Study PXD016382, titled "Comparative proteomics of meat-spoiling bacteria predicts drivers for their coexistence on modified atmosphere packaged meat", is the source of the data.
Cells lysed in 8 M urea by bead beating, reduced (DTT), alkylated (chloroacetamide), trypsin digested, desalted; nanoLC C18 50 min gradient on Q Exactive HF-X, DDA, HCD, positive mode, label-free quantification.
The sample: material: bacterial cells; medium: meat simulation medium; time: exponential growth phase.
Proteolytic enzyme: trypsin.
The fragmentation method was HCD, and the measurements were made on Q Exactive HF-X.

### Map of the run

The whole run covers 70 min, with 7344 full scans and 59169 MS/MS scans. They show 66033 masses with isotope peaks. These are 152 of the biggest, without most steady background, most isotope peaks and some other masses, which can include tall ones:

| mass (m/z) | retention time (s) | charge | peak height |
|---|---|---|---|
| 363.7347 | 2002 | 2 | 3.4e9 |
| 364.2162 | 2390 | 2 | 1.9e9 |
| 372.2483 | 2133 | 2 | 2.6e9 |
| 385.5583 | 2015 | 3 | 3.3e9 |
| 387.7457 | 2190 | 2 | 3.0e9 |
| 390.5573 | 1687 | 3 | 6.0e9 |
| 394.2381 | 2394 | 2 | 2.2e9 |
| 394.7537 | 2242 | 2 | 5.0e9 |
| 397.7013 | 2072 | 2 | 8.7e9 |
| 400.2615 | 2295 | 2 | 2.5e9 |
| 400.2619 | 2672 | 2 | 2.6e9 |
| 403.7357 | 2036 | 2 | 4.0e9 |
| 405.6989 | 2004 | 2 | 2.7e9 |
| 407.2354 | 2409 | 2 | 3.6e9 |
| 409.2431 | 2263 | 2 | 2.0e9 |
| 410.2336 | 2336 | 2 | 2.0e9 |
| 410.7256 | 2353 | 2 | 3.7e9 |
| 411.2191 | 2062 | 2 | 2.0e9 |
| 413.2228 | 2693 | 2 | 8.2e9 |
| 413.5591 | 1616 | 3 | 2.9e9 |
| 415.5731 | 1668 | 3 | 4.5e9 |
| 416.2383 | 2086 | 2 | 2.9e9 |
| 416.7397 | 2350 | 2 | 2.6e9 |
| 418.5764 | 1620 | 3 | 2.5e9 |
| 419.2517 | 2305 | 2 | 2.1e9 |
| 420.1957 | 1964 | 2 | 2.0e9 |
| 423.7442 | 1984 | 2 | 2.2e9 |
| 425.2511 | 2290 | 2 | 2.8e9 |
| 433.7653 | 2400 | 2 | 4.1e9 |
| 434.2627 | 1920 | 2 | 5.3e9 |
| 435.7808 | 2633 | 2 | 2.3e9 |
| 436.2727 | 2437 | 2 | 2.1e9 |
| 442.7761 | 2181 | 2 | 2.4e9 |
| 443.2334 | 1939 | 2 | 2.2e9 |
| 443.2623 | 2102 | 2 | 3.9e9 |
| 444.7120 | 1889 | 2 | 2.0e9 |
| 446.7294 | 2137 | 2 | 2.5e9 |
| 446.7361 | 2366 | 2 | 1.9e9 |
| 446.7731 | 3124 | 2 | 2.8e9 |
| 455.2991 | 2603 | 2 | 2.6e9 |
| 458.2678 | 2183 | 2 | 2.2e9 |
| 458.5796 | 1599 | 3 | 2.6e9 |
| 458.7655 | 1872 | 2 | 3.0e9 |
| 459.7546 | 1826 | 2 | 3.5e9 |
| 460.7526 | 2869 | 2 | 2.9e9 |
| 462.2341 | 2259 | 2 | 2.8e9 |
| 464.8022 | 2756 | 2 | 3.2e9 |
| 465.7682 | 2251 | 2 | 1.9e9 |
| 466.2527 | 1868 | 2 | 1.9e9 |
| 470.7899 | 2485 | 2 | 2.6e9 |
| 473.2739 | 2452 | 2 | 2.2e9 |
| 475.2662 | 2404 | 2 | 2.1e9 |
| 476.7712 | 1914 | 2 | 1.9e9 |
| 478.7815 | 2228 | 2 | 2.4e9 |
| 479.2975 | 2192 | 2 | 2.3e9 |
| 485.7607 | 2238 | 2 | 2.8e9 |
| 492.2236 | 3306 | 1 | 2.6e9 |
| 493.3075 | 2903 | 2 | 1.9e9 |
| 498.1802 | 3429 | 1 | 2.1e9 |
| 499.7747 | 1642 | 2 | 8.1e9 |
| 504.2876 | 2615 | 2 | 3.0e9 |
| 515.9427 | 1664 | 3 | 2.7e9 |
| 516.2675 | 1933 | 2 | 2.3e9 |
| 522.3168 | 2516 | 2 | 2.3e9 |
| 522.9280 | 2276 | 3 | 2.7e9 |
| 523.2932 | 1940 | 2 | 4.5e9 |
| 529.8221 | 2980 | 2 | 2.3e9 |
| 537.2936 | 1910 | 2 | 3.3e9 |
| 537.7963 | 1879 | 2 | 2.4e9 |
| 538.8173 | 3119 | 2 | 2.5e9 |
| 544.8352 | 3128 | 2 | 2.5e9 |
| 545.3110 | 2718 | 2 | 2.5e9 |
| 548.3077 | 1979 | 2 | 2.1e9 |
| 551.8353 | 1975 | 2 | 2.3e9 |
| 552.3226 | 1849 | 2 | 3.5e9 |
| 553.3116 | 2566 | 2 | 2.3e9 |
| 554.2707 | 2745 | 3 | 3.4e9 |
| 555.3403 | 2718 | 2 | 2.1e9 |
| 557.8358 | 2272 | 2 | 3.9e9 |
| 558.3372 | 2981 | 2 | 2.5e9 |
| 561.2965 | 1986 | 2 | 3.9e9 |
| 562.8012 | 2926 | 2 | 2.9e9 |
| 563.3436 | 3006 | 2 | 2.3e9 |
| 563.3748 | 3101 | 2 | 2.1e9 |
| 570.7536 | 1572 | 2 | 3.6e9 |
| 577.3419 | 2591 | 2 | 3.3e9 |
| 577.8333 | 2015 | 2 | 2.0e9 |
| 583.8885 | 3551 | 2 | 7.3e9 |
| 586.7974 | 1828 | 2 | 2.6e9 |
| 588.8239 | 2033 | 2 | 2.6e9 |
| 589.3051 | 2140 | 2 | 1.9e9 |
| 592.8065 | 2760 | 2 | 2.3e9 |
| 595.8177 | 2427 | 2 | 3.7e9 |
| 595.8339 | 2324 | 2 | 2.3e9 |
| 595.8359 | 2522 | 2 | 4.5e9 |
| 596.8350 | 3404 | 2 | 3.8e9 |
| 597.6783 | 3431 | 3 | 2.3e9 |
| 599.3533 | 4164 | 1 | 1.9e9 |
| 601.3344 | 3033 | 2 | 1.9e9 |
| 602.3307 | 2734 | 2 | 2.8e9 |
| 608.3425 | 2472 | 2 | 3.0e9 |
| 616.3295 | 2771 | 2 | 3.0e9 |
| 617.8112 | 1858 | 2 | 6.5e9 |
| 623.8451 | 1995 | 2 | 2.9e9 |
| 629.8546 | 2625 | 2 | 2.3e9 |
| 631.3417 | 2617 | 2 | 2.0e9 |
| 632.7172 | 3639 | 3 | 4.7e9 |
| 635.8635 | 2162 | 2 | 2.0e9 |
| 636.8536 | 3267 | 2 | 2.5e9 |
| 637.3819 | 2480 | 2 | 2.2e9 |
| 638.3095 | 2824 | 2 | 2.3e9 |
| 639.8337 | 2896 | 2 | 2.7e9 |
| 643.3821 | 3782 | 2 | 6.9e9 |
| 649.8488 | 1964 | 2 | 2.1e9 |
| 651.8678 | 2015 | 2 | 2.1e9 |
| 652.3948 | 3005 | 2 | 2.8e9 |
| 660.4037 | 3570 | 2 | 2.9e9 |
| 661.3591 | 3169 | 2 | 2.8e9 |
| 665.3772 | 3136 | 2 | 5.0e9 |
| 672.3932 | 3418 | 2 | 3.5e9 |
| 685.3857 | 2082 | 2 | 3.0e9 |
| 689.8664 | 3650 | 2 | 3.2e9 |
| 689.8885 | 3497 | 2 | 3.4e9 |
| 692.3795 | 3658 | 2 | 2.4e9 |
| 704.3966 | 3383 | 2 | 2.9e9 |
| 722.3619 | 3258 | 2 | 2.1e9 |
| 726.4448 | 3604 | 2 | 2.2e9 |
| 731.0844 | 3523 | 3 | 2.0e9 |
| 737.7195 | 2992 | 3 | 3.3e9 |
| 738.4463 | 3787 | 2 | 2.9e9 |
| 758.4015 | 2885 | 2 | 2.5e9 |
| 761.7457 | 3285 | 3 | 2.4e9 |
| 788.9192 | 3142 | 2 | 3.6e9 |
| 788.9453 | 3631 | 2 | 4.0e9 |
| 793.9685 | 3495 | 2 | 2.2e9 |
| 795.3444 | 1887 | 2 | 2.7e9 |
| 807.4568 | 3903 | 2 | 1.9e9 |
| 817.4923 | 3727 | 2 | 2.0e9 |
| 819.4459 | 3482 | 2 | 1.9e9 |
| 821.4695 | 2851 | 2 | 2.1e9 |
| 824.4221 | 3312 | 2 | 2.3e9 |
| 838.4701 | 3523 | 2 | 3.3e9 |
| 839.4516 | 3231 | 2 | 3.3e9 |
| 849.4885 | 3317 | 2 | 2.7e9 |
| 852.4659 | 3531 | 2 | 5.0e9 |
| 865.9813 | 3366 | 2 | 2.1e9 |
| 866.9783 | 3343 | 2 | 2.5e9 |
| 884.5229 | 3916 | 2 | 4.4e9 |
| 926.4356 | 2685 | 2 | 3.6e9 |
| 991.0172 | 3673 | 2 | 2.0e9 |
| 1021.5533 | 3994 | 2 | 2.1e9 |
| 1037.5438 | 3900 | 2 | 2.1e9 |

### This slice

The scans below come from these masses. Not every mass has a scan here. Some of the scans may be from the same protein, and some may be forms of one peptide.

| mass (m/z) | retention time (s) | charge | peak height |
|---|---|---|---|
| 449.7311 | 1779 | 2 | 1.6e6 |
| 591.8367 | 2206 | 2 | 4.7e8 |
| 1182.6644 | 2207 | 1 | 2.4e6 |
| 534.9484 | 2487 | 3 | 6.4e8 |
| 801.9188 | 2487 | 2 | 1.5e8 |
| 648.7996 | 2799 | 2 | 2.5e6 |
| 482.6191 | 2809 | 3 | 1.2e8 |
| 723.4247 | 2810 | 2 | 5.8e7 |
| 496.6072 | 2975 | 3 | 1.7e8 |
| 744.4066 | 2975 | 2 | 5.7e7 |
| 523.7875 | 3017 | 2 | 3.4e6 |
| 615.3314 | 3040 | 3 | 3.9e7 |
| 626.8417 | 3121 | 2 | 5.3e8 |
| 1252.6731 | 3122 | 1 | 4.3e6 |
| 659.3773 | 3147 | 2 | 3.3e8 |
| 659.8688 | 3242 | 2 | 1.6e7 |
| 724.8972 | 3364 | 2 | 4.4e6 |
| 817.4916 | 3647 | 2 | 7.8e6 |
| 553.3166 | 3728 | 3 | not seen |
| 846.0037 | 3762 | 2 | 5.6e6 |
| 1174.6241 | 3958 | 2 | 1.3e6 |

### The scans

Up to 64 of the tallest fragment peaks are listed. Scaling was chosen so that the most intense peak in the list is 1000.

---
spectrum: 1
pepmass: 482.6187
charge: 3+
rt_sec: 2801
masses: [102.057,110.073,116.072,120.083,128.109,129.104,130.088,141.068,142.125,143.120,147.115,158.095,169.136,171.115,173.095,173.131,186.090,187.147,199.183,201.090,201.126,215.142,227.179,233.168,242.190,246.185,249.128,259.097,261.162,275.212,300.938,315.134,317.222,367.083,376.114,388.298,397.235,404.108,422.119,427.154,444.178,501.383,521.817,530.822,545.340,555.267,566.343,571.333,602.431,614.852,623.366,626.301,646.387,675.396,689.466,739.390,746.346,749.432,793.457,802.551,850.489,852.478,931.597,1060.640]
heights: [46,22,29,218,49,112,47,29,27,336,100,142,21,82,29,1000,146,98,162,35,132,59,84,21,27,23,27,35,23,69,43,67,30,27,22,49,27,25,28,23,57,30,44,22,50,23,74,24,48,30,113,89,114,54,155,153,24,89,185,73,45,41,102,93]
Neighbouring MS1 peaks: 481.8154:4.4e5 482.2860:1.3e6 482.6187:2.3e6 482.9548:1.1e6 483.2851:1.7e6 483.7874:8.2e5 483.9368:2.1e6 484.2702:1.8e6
Suggested sequence: SINAEEISTIIKK
Probability correct: 99%
Not ruled out: nothing close
Labelled peaks: a2 at 173.131; int. II-CO at 199.183; y6 at 689.466; int. NA at 186.090; int. NA-CO at 158.095; b2 at 201.126; y11++ at 623.366; y1-H2O at 129.104; y8 at 931.597; y1 at 147.115; int. TI-CO at 187.147; y9 at 1060.640; int. II at 227.179; y10++ at 566.343; y7 at 802.551; y2 at 275.212; int. NAE at 315.134; int. TI at 215.142; int. NAEE at 444.178; y3 at 388.298; y5 at 602.431; y1-NH3 at 130.088; imm(E) at 102.057; y9-H2O++ at 521.817; int. AE at 201.090; int. EE at 259.097; y4 at 501.383; y11-NH3++ at 614.852; int. AE-CO at 173.095; int. IK at 242.190; y9++ at 530.822

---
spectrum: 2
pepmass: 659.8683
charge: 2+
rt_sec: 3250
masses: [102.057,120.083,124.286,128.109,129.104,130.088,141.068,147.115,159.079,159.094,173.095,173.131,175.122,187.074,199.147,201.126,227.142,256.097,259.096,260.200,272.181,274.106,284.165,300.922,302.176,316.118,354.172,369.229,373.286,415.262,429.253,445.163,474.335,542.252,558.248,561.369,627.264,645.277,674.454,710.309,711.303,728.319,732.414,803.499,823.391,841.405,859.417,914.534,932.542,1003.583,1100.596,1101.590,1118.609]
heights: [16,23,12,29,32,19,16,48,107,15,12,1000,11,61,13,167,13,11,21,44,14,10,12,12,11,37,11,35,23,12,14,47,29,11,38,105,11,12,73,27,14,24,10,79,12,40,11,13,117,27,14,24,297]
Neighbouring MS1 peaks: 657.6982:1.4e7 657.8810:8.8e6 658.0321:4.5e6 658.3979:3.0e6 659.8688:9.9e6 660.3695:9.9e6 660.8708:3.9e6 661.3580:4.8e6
Suggested sequence: SIN(+0.98)AEEISTIIK
Probability correct: 99%
Not ruled out: nothing close
Labelled peaks: a2 at 173.131; y10 at 1118.609; b2 at 201.126; y8 at 932.542; int. N(+0.98)A-CO at 159.079; y5 at 561.369; y7 at 803.499; y6 at 674.454; int. N(+0.98)A at 187.074; y1 at 147.115; int. N(+0.98)AEE at 445.163; y2 at 260.200; int. N(+0.98)AE at 316.118; y1-H2O at 129.104; y4 at 474.335; y9 at 1003.583; y10-NH3 at 1101.590; y3 at 373.286; int. EE at 259.096; y1-NH3 at 130.088; imm(E) at 102.057; y10-H2O at 1100.596; y8-H2O at 914.534; b6 at 645.277; int. ISTI at 415.262; int. IST-H2O at 284.165; int. IST at 302.176

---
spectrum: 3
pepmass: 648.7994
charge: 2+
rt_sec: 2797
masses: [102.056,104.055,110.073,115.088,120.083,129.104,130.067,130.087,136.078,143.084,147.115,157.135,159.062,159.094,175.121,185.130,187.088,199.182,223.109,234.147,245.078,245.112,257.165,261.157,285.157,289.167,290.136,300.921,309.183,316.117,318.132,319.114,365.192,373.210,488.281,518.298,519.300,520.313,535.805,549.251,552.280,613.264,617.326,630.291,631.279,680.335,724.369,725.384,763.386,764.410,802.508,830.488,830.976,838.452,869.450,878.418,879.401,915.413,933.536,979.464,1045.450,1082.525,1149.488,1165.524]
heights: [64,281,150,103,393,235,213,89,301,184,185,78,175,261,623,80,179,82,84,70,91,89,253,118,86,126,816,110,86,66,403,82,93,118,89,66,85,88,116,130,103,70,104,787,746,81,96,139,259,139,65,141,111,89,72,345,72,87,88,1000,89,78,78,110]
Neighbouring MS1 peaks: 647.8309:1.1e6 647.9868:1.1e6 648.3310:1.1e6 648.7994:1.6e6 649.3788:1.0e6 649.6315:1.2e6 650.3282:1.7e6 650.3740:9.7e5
Suggested sequence: MWTDITMENR
Probability correct: 99%
Not ruled out: nothing close
Labelled peaks: y8 at 979.464; a2 at 290.136; y1 at 175.121; b2 at 318.132; y7 at 878.418; imm(M) at 104.055; imm(W) at 159.094; y6 at 763.386; y4 at 549.251; y2 at 289.167; imm(E) at 102.056

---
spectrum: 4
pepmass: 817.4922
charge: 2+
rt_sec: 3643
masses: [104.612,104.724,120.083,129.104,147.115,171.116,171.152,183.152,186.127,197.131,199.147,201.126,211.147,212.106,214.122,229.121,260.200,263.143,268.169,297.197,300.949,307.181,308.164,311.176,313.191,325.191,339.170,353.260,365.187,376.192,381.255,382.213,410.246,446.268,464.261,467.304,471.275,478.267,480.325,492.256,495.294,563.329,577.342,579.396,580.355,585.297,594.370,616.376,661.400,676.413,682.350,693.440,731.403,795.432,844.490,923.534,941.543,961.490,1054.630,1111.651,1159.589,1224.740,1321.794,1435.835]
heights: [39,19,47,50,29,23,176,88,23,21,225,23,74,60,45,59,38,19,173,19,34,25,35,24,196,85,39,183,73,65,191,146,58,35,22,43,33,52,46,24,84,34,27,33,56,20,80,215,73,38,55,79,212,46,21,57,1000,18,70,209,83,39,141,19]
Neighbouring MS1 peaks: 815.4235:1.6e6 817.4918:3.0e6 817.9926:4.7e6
Suggested sequence: VVNPLGIPIDGLGEIK
Probability correct: 99%
Not ruled out: nothing close
Labelled peaks: y9 at 941.543; b2 at 199.147; y6 at 616.376; y7 at 731.403; y11 at 1111.651; b3 at 313.191; int. PLGI at 381.255; a2 at 171.152; int. PLG at 268.169; int. NPLG at 382.213; y13 at 1321.794; int. PL-CO at 183.152; int. NPL at 325.191; b7 at 693.440; int. PL at 211.147; y13++ at 661.400; y10 at 1054.630; int. NP at 212.106; int. ID at 229.121; b4 at 410.246; y9-H2O at 923.534; b6 at 580.355; y1-H2O at 129.104; int. VN at 214.122; y12 at 1224.740; b7-NH3 at 676.413; y2 at 260.200; y4 at 446.268; b6-NH3 at 563.329; y9++ at 471.275; y1 at 147.115; int. VNP at 311.176; int. ID-CO at 201.126; int. VN-CO at 186.127; int. LG at 171.116; y8 at 844.490; y14 at 1435.835

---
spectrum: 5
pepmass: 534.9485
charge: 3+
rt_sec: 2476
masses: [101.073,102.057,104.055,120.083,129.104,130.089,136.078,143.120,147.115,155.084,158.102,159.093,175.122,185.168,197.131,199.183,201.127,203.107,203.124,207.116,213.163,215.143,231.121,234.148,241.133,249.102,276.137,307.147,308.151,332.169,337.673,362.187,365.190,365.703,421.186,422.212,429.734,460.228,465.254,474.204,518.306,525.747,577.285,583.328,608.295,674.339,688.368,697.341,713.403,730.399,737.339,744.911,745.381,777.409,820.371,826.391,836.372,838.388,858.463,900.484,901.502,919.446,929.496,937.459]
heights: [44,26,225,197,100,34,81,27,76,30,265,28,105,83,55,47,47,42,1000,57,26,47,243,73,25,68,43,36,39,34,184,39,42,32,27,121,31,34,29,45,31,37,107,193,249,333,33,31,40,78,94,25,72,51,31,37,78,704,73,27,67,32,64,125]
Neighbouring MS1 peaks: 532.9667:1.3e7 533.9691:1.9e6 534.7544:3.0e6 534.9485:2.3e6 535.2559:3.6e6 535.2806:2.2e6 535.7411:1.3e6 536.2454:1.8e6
Suggested sequence: TRPVEFQAPGVMDR
Probability correct: 99%
Not ruled out: nothing close
Labelled peaks: y6 at 674.339; imm(M) at 104.055; imm(F) at 120.083; b5 at 583.328; y6++ at 337.673; y5 at 577.285; y1 at 175.122; b6 at 730.399; b7 at 858.463; y7 at 745.381; a8 at 901.502; b8 at 929.496; imm(Q) at 101.073; b6++ at 365.703; b7++ at 429.734; b8++ at 465.254; imm(E) at 102.057; b2-NH3 at 241.133
Further peaks fit a co-eluting peptide: MVTEWGMSK, 2+, precursor 534.75. Ions: y1 at 147.115; b2 at 231.121; y2 at 234.148; b3 at 332.169; y3 at 365.190; y4 at 422.212; y5 at 608.295; y6 at 737.339; y7 at 838.388; y8 at 937.459

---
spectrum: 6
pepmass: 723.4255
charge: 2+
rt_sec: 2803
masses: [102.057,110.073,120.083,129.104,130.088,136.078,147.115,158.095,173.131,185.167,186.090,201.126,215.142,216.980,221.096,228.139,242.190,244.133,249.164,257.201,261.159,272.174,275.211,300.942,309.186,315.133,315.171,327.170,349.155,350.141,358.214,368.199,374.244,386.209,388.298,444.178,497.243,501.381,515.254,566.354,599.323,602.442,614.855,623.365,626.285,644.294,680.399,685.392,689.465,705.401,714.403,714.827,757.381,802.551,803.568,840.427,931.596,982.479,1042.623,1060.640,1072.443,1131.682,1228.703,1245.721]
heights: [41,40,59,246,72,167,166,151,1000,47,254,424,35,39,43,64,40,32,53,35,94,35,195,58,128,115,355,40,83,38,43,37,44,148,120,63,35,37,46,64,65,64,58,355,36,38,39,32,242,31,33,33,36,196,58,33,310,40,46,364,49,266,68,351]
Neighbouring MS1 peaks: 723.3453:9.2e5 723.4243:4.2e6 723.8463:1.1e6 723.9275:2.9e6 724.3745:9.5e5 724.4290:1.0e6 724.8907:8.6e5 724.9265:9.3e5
The same neutral mass as scan 1, in a different charge state and at about the same time. Recurring here: that scan's y2, y3, y4, y6, y7, y8, y9 and y11++.
Suggested sequence: SINAEEISTIIKK
Probability correct: 99%
Not ruled out: nothing close
Labelled peaks: a2 at 173.131; b2 at 201.126; y9 at 1060.640; b3 at 315.171; y11++ at 623.365; y11 at 1245.721; y8 at 931.596; y10 at 1131.682; int. NA at 186.090; y1-H2O at 129.104; y6 at 689.465; y7 at 802.551; y2 at 275.211; y1 at 147.115; int. NA-CO at 158.095; b4 at 386.209; y3 at 388.298; int. NAE at 315.133; y1-NH3 at 130.088; y11-NH3 at 1228.703; int. IN at 228.139; int. NAEE at 444.178; y11-NH3++ at 614.855; b5 at 515.254; y9-H2O at 1042.623; a4 at 358.214; imm(E) at 102.057; int. IK at 242.190; b6 at 644.294; b4-H2O at 368.199; y4 at 501.381; b6-H2O at 626.285; b7 at 757.381; int. TI at 215.142; b5-H2O at 497.243; y2-H2O at 257.201

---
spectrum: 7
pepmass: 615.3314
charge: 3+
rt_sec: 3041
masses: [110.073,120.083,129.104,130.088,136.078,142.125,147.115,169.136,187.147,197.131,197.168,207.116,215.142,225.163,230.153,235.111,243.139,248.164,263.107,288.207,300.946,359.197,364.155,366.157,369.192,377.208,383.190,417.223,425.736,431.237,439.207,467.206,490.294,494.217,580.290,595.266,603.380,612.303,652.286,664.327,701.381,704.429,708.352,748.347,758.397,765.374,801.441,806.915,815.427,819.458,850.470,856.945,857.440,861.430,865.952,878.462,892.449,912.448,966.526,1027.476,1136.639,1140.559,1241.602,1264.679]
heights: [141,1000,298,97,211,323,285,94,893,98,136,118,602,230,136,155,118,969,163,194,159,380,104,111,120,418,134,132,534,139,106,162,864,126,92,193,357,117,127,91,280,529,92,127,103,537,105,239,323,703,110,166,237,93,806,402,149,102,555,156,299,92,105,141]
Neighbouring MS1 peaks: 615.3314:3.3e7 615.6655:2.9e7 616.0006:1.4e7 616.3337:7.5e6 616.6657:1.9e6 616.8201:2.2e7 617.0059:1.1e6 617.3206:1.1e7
Suggested sequence: ITNNHQGLFDTIIETK
Probability correct: 99%
Not ruled out: nothing close
Labelled peaks: imm(F) at 120.083; y2 at 248.164; a2 at 187.147; y4 at 490.294; y15++ at 865.952; y7 at 819.458; b2 at 215.142; y8 at 966.526; b7 at 765.374; y6 at 704.429; y3 at 377.208; b8 at 878.462; y3-H2O at 359.197; y5 at 603.380; y14++ at 815.427; y10 at 1136.639; y1-H2O at 129.104; y1 at 147.115; y12++ at 701.381; y14-NH3++ at 806.915; y15-NH3++ at 857.440; y15-H2O++ at 856.945; int. FD at 263.107; int. TNNH at 467.206; int. FD-CO at 235.111; imm(H) at 110.073; y2-H2O at 230.153; b7++ at 383.190; b7-NH3 at 748.347; int. NNHQ at 494.217; int. IE at 243.139; b11-H2O++ at 612.303; int. NNH at 366.157; a8 at 850.470; y7-H2O at 801.441; b11 at 1241.602; int. FDT at 364.155; y13++ at 758.397; b2-H2O at 197.131; y1-NH3 at 130.088; b8-NH3 at 861.430; b6 at 708.352; b10 at 1140.559; b5 at 580.290

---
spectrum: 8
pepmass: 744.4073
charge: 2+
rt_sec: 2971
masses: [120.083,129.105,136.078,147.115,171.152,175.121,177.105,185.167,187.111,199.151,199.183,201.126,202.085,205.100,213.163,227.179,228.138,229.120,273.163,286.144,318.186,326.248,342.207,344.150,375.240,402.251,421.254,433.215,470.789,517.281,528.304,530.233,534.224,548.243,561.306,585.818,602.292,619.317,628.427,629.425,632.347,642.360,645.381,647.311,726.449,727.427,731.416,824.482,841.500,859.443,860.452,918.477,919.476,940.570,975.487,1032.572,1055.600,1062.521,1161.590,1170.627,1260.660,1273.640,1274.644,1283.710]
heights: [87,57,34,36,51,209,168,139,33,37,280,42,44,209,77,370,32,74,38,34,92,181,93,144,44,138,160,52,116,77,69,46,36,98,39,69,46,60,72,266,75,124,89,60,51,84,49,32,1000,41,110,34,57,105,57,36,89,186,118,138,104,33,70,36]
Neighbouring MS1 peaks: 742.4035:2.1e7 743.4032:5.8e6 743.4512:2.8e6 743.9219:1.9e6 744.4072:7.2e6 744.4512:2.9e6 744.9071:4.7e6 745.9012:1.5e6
Suggested sequence: GFLDDVPVKDINR
Probability correct: 99%
Not ruled out: nothing close
Labelled peaks: y7 at 841.500; y1 at 175.121; b2 at 205.100; a2 at 177.105; y7++ at 421.254; int. LDD at 344.150; y10 at 1170.627; y3 at 402.251; y11++ at 642.360; y8++ at 470.789; y8 at 940.570; b5 at 548.243; b3 at 318.186; y5 at 645.381; y9 at 1055.600; imm(F) at 120.083; y6-NH3 at 727.427; y4 at 517.281; int. LD at 229.120; y10++ at 585.818; y9++ at 528.304; a6 at 619.317; b6 at 647.311; b4 at 433.215; b5-H2O at 530.233; int. LD-CO at 201.126; y11 at 1283.710; int. IN at 228.138; y7-NH3 at 824.482

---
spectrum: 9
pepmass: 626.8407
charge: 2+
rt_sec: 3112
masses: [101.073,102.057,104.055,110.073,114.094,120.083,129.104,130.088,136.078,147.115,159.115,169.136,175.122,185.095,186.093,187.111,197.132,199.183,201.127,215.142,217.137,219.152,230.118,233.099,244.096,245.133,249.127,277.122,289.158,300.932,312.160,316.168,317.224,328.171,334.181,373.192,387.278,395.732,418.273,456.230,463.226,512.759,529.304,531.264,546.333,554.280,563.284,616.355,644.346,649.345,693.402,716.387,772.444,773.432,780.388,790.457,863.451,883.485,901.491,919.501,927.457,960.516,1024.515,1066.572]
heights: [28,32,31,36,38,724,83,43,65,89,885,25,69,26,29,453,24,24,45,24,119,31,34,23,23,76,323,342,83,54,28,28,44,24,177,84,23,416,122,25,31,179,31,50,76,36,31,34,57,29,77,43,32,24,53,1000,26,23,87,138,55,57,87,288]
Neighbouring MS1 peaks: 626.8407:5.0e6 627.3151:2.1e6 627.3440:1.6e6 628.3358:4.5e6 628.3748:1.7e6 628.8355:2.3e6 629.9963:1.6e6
Suggested sequence: SVFEPFQTGIK
Probability correct: 99%
Not ruled out: nothing close
Labelled peaks: y7 at 790.457; a2 at 159.115; imm(F) at 120.083; b2 at 187.111; y7++ at 395.732; int. FE at 277.122; int. FE-CO at 249.127; y9 at 1066.572; b3 at 334.181; y8 at 919.501; y4 at 418.273; int. PF-CO at 217.137; y1 at 147.115; y8-H2O at 901.491; int. PFQ at 373.192; y1-H2O at 129.104; y6 at 693.402; y5 at 546.333; int. PF at 245.133; int. PFQTGI at 644.346; int. PFQTG at 531.264; y3 at 317.224; y1-NH3 at 130.088; int. QT at 230.118; imm(E) at 102.057; y7-H2O at 772.444; y5-NH3 at 529.304; b4 at 463.226; b3-H2O at 316.168; imm(Q) at 101.073; y7-NH3 at 773.432

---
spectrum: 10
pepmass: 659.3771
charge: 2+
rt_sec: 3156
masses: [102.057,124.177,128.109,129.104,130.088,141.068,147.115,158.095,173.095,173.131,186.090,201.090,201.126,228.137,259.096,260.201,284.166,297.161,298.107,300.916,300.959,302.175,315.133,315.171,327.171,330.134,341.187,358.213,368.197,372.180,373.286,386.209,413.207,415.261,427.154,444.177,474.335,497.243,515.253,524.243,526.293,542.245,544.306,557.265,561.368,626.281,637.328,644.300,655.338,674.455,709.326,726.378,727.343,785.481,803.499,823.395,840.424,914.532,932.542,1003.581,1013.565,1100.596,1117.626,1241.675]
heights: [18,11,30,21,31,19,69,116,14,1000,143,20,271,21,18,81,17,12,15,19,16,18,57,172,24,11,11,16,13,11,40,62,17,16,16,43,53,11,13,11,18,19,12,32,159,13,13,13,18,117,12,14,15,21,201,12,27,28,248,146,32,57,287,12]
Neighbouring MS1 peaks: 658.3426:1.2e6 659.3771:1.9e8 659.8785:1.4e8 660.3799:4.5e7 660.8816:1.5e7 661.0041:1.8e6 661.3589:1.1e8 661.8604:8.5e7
Compared with scan 2, this peptide measures about 0.98 Da lighter. Recurring here: that scan's y2, y3, y4, y5, y6, y7, y8 and y9. Moved by the same mass: that scan's b6 to 644.300, y10 to 1117.626.
Suggested sequence: SINAEEISTIIK
Probability correct: 99%
Not ruled out: nothing close
Labelled peaks: a2 at 173.131; y10 at 1117.626; b2 at 201.126; y8 at 932.542; y7 at 803.499; b3 at 315.171; y5 at 561.368; y9 at 1003.581; int. NA at 186.090; y6 at 674.455; int. NA-CO at 158.095; y2 at 260.201; y1 at 147.115; b4 at 386.209; int. NAE at 315.133; y10-NH3 at 1100.596; y4 at 474.335; int. NAEE at 444.177; y3 at 373.286; y1-NH3 at 130.088; y8-H2O at 914.532; y7-H2O at 785.481; int. IN at 228.137; y1-H2O at 129.104; int. AE at 201.090; int. IST at 302.175; int. EE at 259.096; imm(E) at 102.057; int. IST-H2O at 284.166; int. ISTI at 415.261; a4 at 358.213; int. AE-CO at 173.095; b6 at 644.300; b5 at 515.253; b4-H2O at 368.197; b6-H2O at 626.281; b3-H2O at 297.161; int. AEE at 330.134; int. EEI at 372.180; b5-H2O at 497.243

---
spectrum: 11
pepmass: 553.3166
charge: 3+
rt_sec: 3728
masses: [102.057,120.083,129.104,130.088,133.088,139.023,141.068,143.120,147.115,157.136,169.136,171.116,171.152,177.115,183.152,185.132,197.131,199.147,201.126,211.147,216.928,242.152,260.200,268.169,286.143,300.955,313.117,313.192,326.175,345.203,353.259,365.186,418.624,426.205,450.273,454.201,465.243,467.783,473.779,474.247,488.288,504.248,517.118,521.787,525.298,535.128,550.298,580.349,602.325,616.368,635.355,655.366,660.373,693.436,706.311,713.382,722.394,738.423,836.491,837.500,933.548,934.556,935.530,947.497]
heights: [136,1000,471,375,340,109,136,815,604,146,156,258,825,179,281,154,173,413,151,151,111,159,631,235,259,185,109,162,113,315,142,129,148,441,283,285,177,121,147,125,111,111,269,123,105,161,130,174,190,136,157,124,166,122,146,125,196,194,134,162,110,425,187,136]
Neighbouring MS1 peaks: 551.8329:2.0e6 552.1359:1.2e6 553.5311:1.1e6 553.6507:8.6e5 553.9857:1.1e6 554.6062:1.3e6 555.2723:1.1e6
Suggested sequence: VVNPLGIPIDGLGEIK, carrying an aluminium ion in place of three protons (+23.958 Da) at an undetermined site
Probability correct: 40%
Not ruled out: nothing close
Labelled peaks: a2 at 171.152; y2 at 260.200; y1 at 147.115; y1-H2O at 129.104; b2 at 199.147; y1-NH3 at 130.088; int. PLG at 268.169; b6 at 580.349; b3 at 313.192; imm(E) at 102.057; y9-H2O at 947.497; y6 at 616.368; y9-H2O++ at 474.247; b7 at 693.436

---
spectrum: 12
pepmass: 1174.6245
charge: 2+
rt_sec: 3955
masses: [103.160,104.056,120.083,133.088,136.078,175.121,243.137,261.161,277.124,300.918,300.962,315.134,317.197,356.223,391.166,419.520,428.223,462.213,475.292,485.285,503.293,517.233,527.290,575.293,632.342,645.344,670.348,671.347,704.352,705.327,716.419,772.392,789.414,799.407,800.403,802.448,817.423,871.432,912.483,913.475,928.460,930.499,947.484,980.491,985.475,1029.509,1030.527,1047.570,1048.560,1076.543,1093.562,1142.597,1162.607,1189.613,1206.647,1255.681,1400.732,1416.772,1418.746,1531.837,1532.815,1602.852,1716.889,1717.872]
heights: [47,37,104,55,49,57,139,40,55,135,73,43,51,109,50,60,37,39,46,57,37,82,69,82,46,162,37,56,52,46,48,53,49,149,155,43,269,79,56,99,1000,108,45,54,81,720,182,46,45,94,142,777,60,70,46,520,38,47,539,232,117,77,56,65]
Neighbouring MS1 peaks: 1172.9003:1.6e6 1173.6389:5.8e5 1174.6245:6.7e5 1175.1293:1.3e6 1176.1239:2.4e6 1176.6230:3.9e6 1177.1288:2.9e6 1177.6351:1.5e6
Suggested sequence: EILFENALYILTPADEQAAAR
Probability correct: 99%
Not ruled out: nothing close
Labelled peaks: y9 at 928.460; y11 at 1142.597; y10 at 1029.509; y13 at 1418.746; y12 at 1255.681; b7 at 817.423; y14 at 1531.837; y6 at 645.344; b7-NH3 at 800.403; b7-H2O at 799.407; b9 at 1093.562; b2 at 243.137; b3 at 356.223; b8 at 930.499; imm(F) at 120.083; b8-NH3 at 913.475; b9-NH3 at 1076.543; y15 at 1602.852; y1 at 175.121; b4-H2O at 485.285; b8-H2O at 912.483; int. FE at 277.124; y3 at 317.197; int. FEN at 391.166; imm(Y) at 136.078; b5 at 632.342; b10 at 1206.647; int. ENA at 315.134; int. LF at 261.161; y13-H2O at 1400.732; b4 at 503.293

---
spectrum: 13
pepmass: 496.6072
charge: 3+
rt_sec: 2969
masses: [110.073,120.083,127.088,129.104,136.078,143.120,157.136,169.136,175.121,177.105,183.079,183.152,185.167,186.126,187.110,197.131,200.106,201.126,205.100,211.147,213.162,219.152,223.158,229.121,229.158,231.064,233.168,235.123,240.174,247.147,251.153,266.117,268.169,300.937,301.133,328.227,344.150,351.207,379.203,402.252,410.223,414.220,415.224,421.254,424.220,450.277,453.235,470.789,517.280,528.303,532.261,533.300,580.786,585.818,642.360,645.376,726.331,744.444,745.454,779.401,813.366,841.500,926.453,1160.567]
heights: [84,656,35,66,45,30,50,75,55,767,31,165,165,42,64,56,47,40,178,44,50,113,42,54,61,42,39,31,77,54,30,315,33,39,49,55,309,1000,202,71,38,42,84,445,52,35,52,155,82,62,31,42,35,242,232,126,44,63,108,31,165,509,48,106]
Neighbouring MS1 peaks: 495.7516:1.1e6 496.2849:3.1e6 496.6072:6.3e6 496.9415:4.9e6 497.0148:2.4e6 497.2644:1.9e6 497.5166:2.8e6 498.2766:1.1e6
The same neutral mass as scan 8, in a different charge state and at about the same time. Recurring here: scan 8's y4, y5, y7, y7++, y8++, y9++, y10++ and y11++.
Suggested sequence: GFLDDVPVKDINR
Probability correct: 99%
Not ruled out: nothing close
Labelled peaks: a2 at 177.105; imm(F) at 120.083; y7 at 841.500; y7++ at 421.254; int. LDD at 344.150; y10++ at 585.818; y11++ at 642.360; b2 at 205.100; y8++ at 470.789; y5 at 645.376; y4 at 517.280; int. VP-CO at 169.136; y3 at 402.252; y6 at 744.444; y9++ at 528.303; int. VP at 197.131; y1 at 175.121; int. LD at 229.121; int. DD at 231.064; int. LD-CO at 201.126

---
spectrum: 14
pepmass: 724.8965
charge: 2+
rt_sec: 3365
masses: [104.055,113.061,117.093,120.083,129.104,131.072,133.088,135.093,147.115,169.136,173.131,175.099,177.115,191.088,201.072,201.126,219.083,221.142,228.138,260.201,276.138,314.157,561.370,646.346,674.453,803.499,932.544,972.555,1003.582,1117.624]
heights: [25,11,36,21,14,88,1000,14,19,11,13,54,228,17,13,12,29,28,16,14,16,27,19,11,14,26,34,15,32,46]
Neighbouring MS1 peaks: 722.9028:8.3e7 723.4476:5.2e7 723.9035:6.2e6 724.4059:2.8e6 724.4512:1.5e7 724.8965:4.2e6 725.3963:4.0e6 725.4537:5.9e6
Relative to scan 10, this peptide measures about 131.04 Da heavier. Recurring here: scan 10's y1, y2, y5, y6, y7, y8, y9 and y10.
Suggested sequence: MSINAEEISTIIK
Probability correct: 99%
Not ruled out: nothing close
Labelled peaks: y10 at 1117.624; y8 at 932.544; y9 at 1003.582; b2 at 219.083; b3-H2O at 314.157; y7 at 803.499; imm(M) at 104.055; y1 at 147.115; y5 at 561.370; a2 at 191.088; y1-H2O at 129.104; y2 at 260.201; y6 at 674.453; b2-H2O at 201.072

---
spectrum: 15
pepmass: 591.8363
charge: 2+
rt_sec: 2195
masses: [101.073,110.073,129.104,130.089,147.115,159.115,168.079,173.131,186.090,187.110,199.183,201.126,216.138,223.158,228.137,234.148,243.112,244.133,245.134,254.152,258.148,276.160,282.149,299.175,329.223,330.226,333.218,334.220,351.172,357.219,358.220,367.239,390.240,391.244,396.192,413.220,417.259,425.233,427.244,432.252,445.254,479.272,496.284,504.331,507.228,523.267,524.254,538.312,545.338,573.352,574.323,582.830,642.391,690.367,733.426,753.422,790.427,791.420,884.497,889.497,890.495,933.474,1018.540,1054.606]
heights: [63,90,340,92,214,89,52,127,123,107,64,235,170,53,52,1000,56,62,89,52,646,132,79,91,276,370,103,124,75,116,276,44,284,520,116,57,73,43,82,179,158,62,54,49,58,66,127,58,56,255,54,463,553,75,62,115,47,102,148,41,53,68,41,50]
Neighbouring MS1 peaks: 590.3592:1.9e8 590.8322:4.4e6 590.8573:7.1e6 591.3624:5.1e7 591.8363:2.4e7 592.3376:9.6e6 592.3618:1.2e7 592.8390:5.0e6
Suggested sequence: QGLNQPLGVEK
Probability correct: 99%
Not ruled out: nothing close
Labelled peaks: y2-H2O at 258.148; y6 at 642.391; prec-H2O++ at 582.830; y1-H2O at 129.104; y1 at 147.115; y4 at 432.252; y8 at 884.497; y2 at 276.160; b5-NH3 at 524.254; b2 at 186.090; y3-H2O at 357.219; b4-NH3 at 396.192; y7-NH3 at 753.422; b8-NH3 at 791.420; y1-NH3 at 130.089; b3 at 299.175; b3-NH3 at 282.149; b5-H2O at 523.267; a1 at 101.073; b4 at 413.220; y5 at 545.338; int. PLGVE at 496.284; b9-NH3 at 890.495; b2-H2O at 168.079; y10 at 1054.606; b8-H2O at 790.427; int. PLGV at 367.239; b10-H2O at 1018.540; b9-H2O at 889.497

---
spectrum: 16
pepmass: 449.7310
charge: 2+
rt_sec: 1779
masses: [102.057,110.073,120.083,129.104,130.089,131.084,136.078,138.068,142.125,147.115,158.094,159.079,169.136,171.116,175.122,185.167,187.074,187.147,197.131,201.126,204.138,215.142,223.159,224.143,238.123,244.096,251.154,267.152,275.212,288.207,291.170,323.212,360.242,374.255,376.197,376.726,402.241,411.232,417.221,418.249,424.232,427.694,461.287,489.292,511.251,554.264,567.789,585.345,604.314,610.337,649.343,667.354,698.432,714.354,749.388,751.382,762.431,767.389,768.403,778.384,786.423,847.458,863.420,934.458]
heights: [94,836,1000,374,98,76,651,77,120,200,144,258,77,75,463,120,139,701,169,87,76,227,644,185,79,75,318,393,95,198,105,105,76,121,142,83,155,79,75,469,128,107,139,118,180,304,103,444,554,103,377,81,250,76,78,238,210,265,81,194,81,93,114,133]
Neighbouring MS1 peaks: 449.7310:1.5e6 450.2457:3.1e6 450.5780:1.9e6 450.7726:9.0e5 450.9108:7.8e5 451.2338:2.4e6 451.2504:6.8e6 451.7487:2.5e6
Suggested sequence: FFDDAKR
Probability correct: 90%
Not ruled out: nothing close
Labelled peaks: imm(F) at 120.083; y5 at 604.314; y1 at 175.122; a2 at 267.152; y6 at 751.382; y1-NH3 at 158.094; y6++ at 376.197; y3 at 374.255; y4 at 489.292

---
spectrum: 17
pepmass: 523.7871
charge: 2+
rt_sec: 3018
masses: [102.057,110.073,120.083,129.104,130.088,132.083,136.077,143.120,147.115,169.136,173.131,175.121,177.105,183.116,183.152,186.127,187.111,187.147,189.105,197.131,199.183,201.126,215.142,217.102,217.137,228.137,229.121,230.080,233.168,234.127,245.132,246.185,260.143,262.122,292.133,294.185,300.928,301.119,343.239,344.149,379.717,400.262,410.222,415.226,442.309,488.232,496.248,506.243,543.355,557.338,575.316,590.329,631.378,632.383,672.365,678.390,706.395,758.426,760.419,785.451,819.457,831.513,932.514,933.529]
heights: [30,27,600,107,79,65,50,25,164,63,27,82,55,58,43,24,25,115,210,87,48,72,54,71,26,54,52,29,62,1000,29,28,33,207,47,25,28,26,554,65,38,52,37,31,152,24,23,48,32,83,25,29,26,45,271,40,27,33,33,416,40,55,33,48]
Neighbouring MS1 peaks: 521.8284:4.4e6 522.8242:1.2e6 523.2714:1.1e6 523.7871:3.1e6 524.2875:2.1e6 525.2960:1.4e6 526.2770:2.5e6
Suggested sequence: (+57.02)-GFLDDVPVK
Probability correct: 85%
Not ruled out: nothing close
Labelled peaks: a2 at 234.127; imm(F) at 120.083; y3 at 343.239; y7 at 785.451; y6 at 672.365; b2 at 262.122; y1 at 147.115; y4 at 442.309; y1-H2O at 129.104; int. VP at 197.131; y5 at 557.338; y1-NH3 at 130.088; int. LD-CO at 201.126; int. LDD at 344.149; int. VP-CO at 169.136; int. LD at 229.121; y8 at 932.514; y2 at 246.185

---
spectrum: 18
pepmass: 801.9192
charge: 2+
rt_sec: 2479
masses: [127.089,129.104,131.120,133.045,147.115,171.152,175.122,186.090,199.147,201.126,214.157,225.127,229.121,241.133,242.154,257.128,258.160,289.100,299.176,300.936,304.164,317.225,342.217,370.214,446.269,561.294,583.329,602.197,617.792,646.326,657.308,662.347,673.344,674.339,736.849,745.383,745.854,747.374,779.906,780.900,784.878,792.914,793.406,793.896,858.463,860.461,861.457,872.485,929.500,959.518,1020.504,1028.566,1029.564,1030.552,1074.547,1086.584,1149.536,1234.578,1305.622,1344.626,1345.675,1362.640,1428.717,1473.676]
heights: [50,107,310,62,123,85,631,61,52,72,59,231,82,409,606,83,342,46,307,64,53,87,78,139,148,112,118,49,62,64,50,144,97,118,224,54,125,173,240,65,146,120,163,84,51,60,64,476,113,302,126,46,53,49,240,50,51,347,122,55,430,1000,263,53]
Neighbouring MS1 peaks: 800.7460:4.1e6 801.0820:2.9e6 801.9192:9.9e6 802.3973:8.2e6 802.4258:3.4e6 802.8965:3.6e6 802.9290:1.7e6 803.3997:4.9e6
Same neutral mass as scan 5, at another charge and at about the same time. The peaks in common include that scan's b5, b7, b8, y1, y6 and y7.
Suggested sequence: TRPVEFQAPGVMDR
Probability correct: 90%
Not ruled out: nothing close
Labelled peaks: y1 at 175.122; y12 at 1345.675; b2-NH3 at 241.133; b2 at 258.160; b13 at 1428.717; prec-NH3++ at 793.406; y9 at 1020.504; prec-H2O++ at 792.914; b5 at 583.329; y6 at 674.339; b8 at 929.500; y12++ at 673.344; y7 at 745.383; b7 at 858.463; y6-NH3 at 657.308
Further peaks fit a co-eluting peptide: IQGAC(+57.02)DSPLTDEGIK, 2+, precursor 802.40. Ions: y1 at 147.115; b2 at 242.154; b3 at 299.176; y3 at 317.225; b4 at 370.214; y4 at 446.269; y5 at 561.294; y6 at 662.347; y8 at 872.485; y9 at 959.518; y10 at 1074.547; y11 at 1234.578; y12 at 1305.622; y13 at 1362.640

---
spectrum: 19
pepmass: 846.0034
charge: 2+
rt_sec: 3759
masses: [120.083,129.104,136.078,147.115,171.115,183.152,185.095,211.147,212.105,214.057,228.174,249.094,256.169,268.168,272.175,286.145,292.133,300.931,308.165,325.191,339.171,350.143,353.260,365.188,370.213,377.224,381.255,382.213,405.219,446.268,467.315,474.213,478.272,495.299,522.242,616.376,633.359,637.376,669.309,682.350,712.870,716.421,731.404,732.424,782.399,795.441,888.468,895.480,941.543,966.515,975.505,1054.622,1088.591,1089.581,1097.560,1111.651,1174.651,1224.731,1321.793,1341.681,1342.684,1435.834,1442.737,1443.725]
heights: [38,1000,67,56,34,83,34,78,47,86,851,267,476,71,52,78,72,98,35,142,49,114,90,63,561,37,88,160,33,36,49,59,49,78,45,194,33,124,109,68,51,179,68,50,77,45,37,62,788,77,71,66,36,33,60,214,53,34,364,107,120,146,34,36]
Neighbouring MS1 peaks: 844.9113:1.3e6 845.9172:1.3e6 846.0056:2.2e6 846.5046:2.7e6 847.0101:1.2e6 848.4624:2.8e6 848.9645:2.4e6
Relative to scan 4, this peptide measures about 57.02 Da heavier. The peaks in common include that scan's y6, y7, y9, y10, y11, y12, y13 and y14. Moved by the same mass: scan 4's b2 to 256.169, b3 to 370.213, b6 to 637.376.
Suggested sequence: (+57.02)-VVNPLGIPIDGLGEIK
Probability correct: 75%
Not ruled out: nothing close
Labelled peaks: a1 at 129.104; a2 at 228.174; y9 at 941.543; b3 at 370.213; b2 at 256.169; y13 at 1321.793; y11 at 1111.651; y6 at 616.376; int. NPLG at 382.213; y14 at 1435.834; int. NPL at 325.191; b6 at 637.376; int. PLGI at 381.255; int. PL-CO at 183.152; int. IDG at 286.145; int. PL at 211.147; int. PLG at 268.168; y7 at 731.404; y10 at 1054.622; y1 at 147.115; int. NP at 212.105; y4 at 446.268; y12 at 1224.731; int. LG at 171.115

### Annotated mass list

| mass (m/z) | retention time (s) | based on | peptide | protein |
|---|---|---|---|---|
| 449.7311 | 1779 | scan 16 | FFDDAKR | Prephenate dehydrogenase (A0A1D2LAR4) |
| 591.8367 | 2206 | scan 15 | QGLNQPLGVEK | atpA |
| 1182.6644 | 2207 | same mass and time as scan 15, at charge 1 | QGLNQPLGVEK | atpA |
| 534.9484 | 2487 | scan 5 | TRPVEFQAPGVMDR | atpA |
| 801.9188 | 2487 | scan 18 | TRPVEFQAPGVMDR | atpA |
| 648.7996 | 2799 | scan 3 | MWTDITMENR | Prephenate dehydrogenase (A0A1D2LAR4) |
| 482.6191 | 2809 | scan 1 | SINAEEISTIIKK | atpA |
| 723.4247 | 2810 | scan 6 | SINAEEISTIIKK | atpA |
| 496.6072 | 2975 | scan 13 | GFLDDVPVKDINR | atpA |
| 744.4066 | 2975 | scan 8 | GFLDDVPVKDINR | atpA |
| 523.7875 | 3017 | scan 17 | (+57.02)-GFLDDVPVK | atpA |
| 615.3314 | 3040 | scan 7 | ITNNHQGLFDTIIETK | atpA |
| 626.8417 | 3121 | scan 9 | SVFEPFQTGIK | atpA |
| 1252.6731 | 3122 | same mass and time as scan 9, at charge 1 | SVFEPFQTGIK | atpA |
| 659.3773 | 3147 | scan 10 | SINAEEISTIIK | atpA |
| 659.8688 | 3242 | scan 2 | SIN(+0.98)AEEISTIIK | atpA |
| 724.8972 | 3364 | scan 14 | MSINAEEISTIIK | atpA |
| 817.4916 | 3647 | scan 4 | VVNPLGIPIDGLGEIK | atpA |
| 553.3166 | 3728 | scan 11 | VVNPLGIPIDGLGEIK with an aluminium ion in place of three protons (+23.958 Da) (unlocalised) (only a guess) | atpA, if the peptide is right |
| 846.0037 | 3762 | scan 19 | (+57.02)-VVNPLGIPIDGLGEIK (uncertain) | atpA, if the peptide is right |
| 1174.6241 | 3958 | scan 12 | EILFENALYILTPADEQAAAR | Prephenate dehydrogenase (A0A1D2LAR4) |

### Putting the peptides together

- Scans 1, 2, 4, 5, 6, 7, 8, 9, 10, 13, 14, 15, 17 and 18: 10 peptides of ATP synthase subunit alpha (atpA, A0A1D2K0N9). These scans cover residues 1-14, 107-122, 126-139, 141-151, 422-432, 443-455 and 464-479 of its 503 residues. Scans 11 and 19 may belong here too.
- Scans 3, 12 and 16: 3 peptides of Prephenate dehydrogenase (CNY62_09865, A0A1D2LAR4). These scans cover residues 136-156, 232-241 and 273-279 of its 368 residues.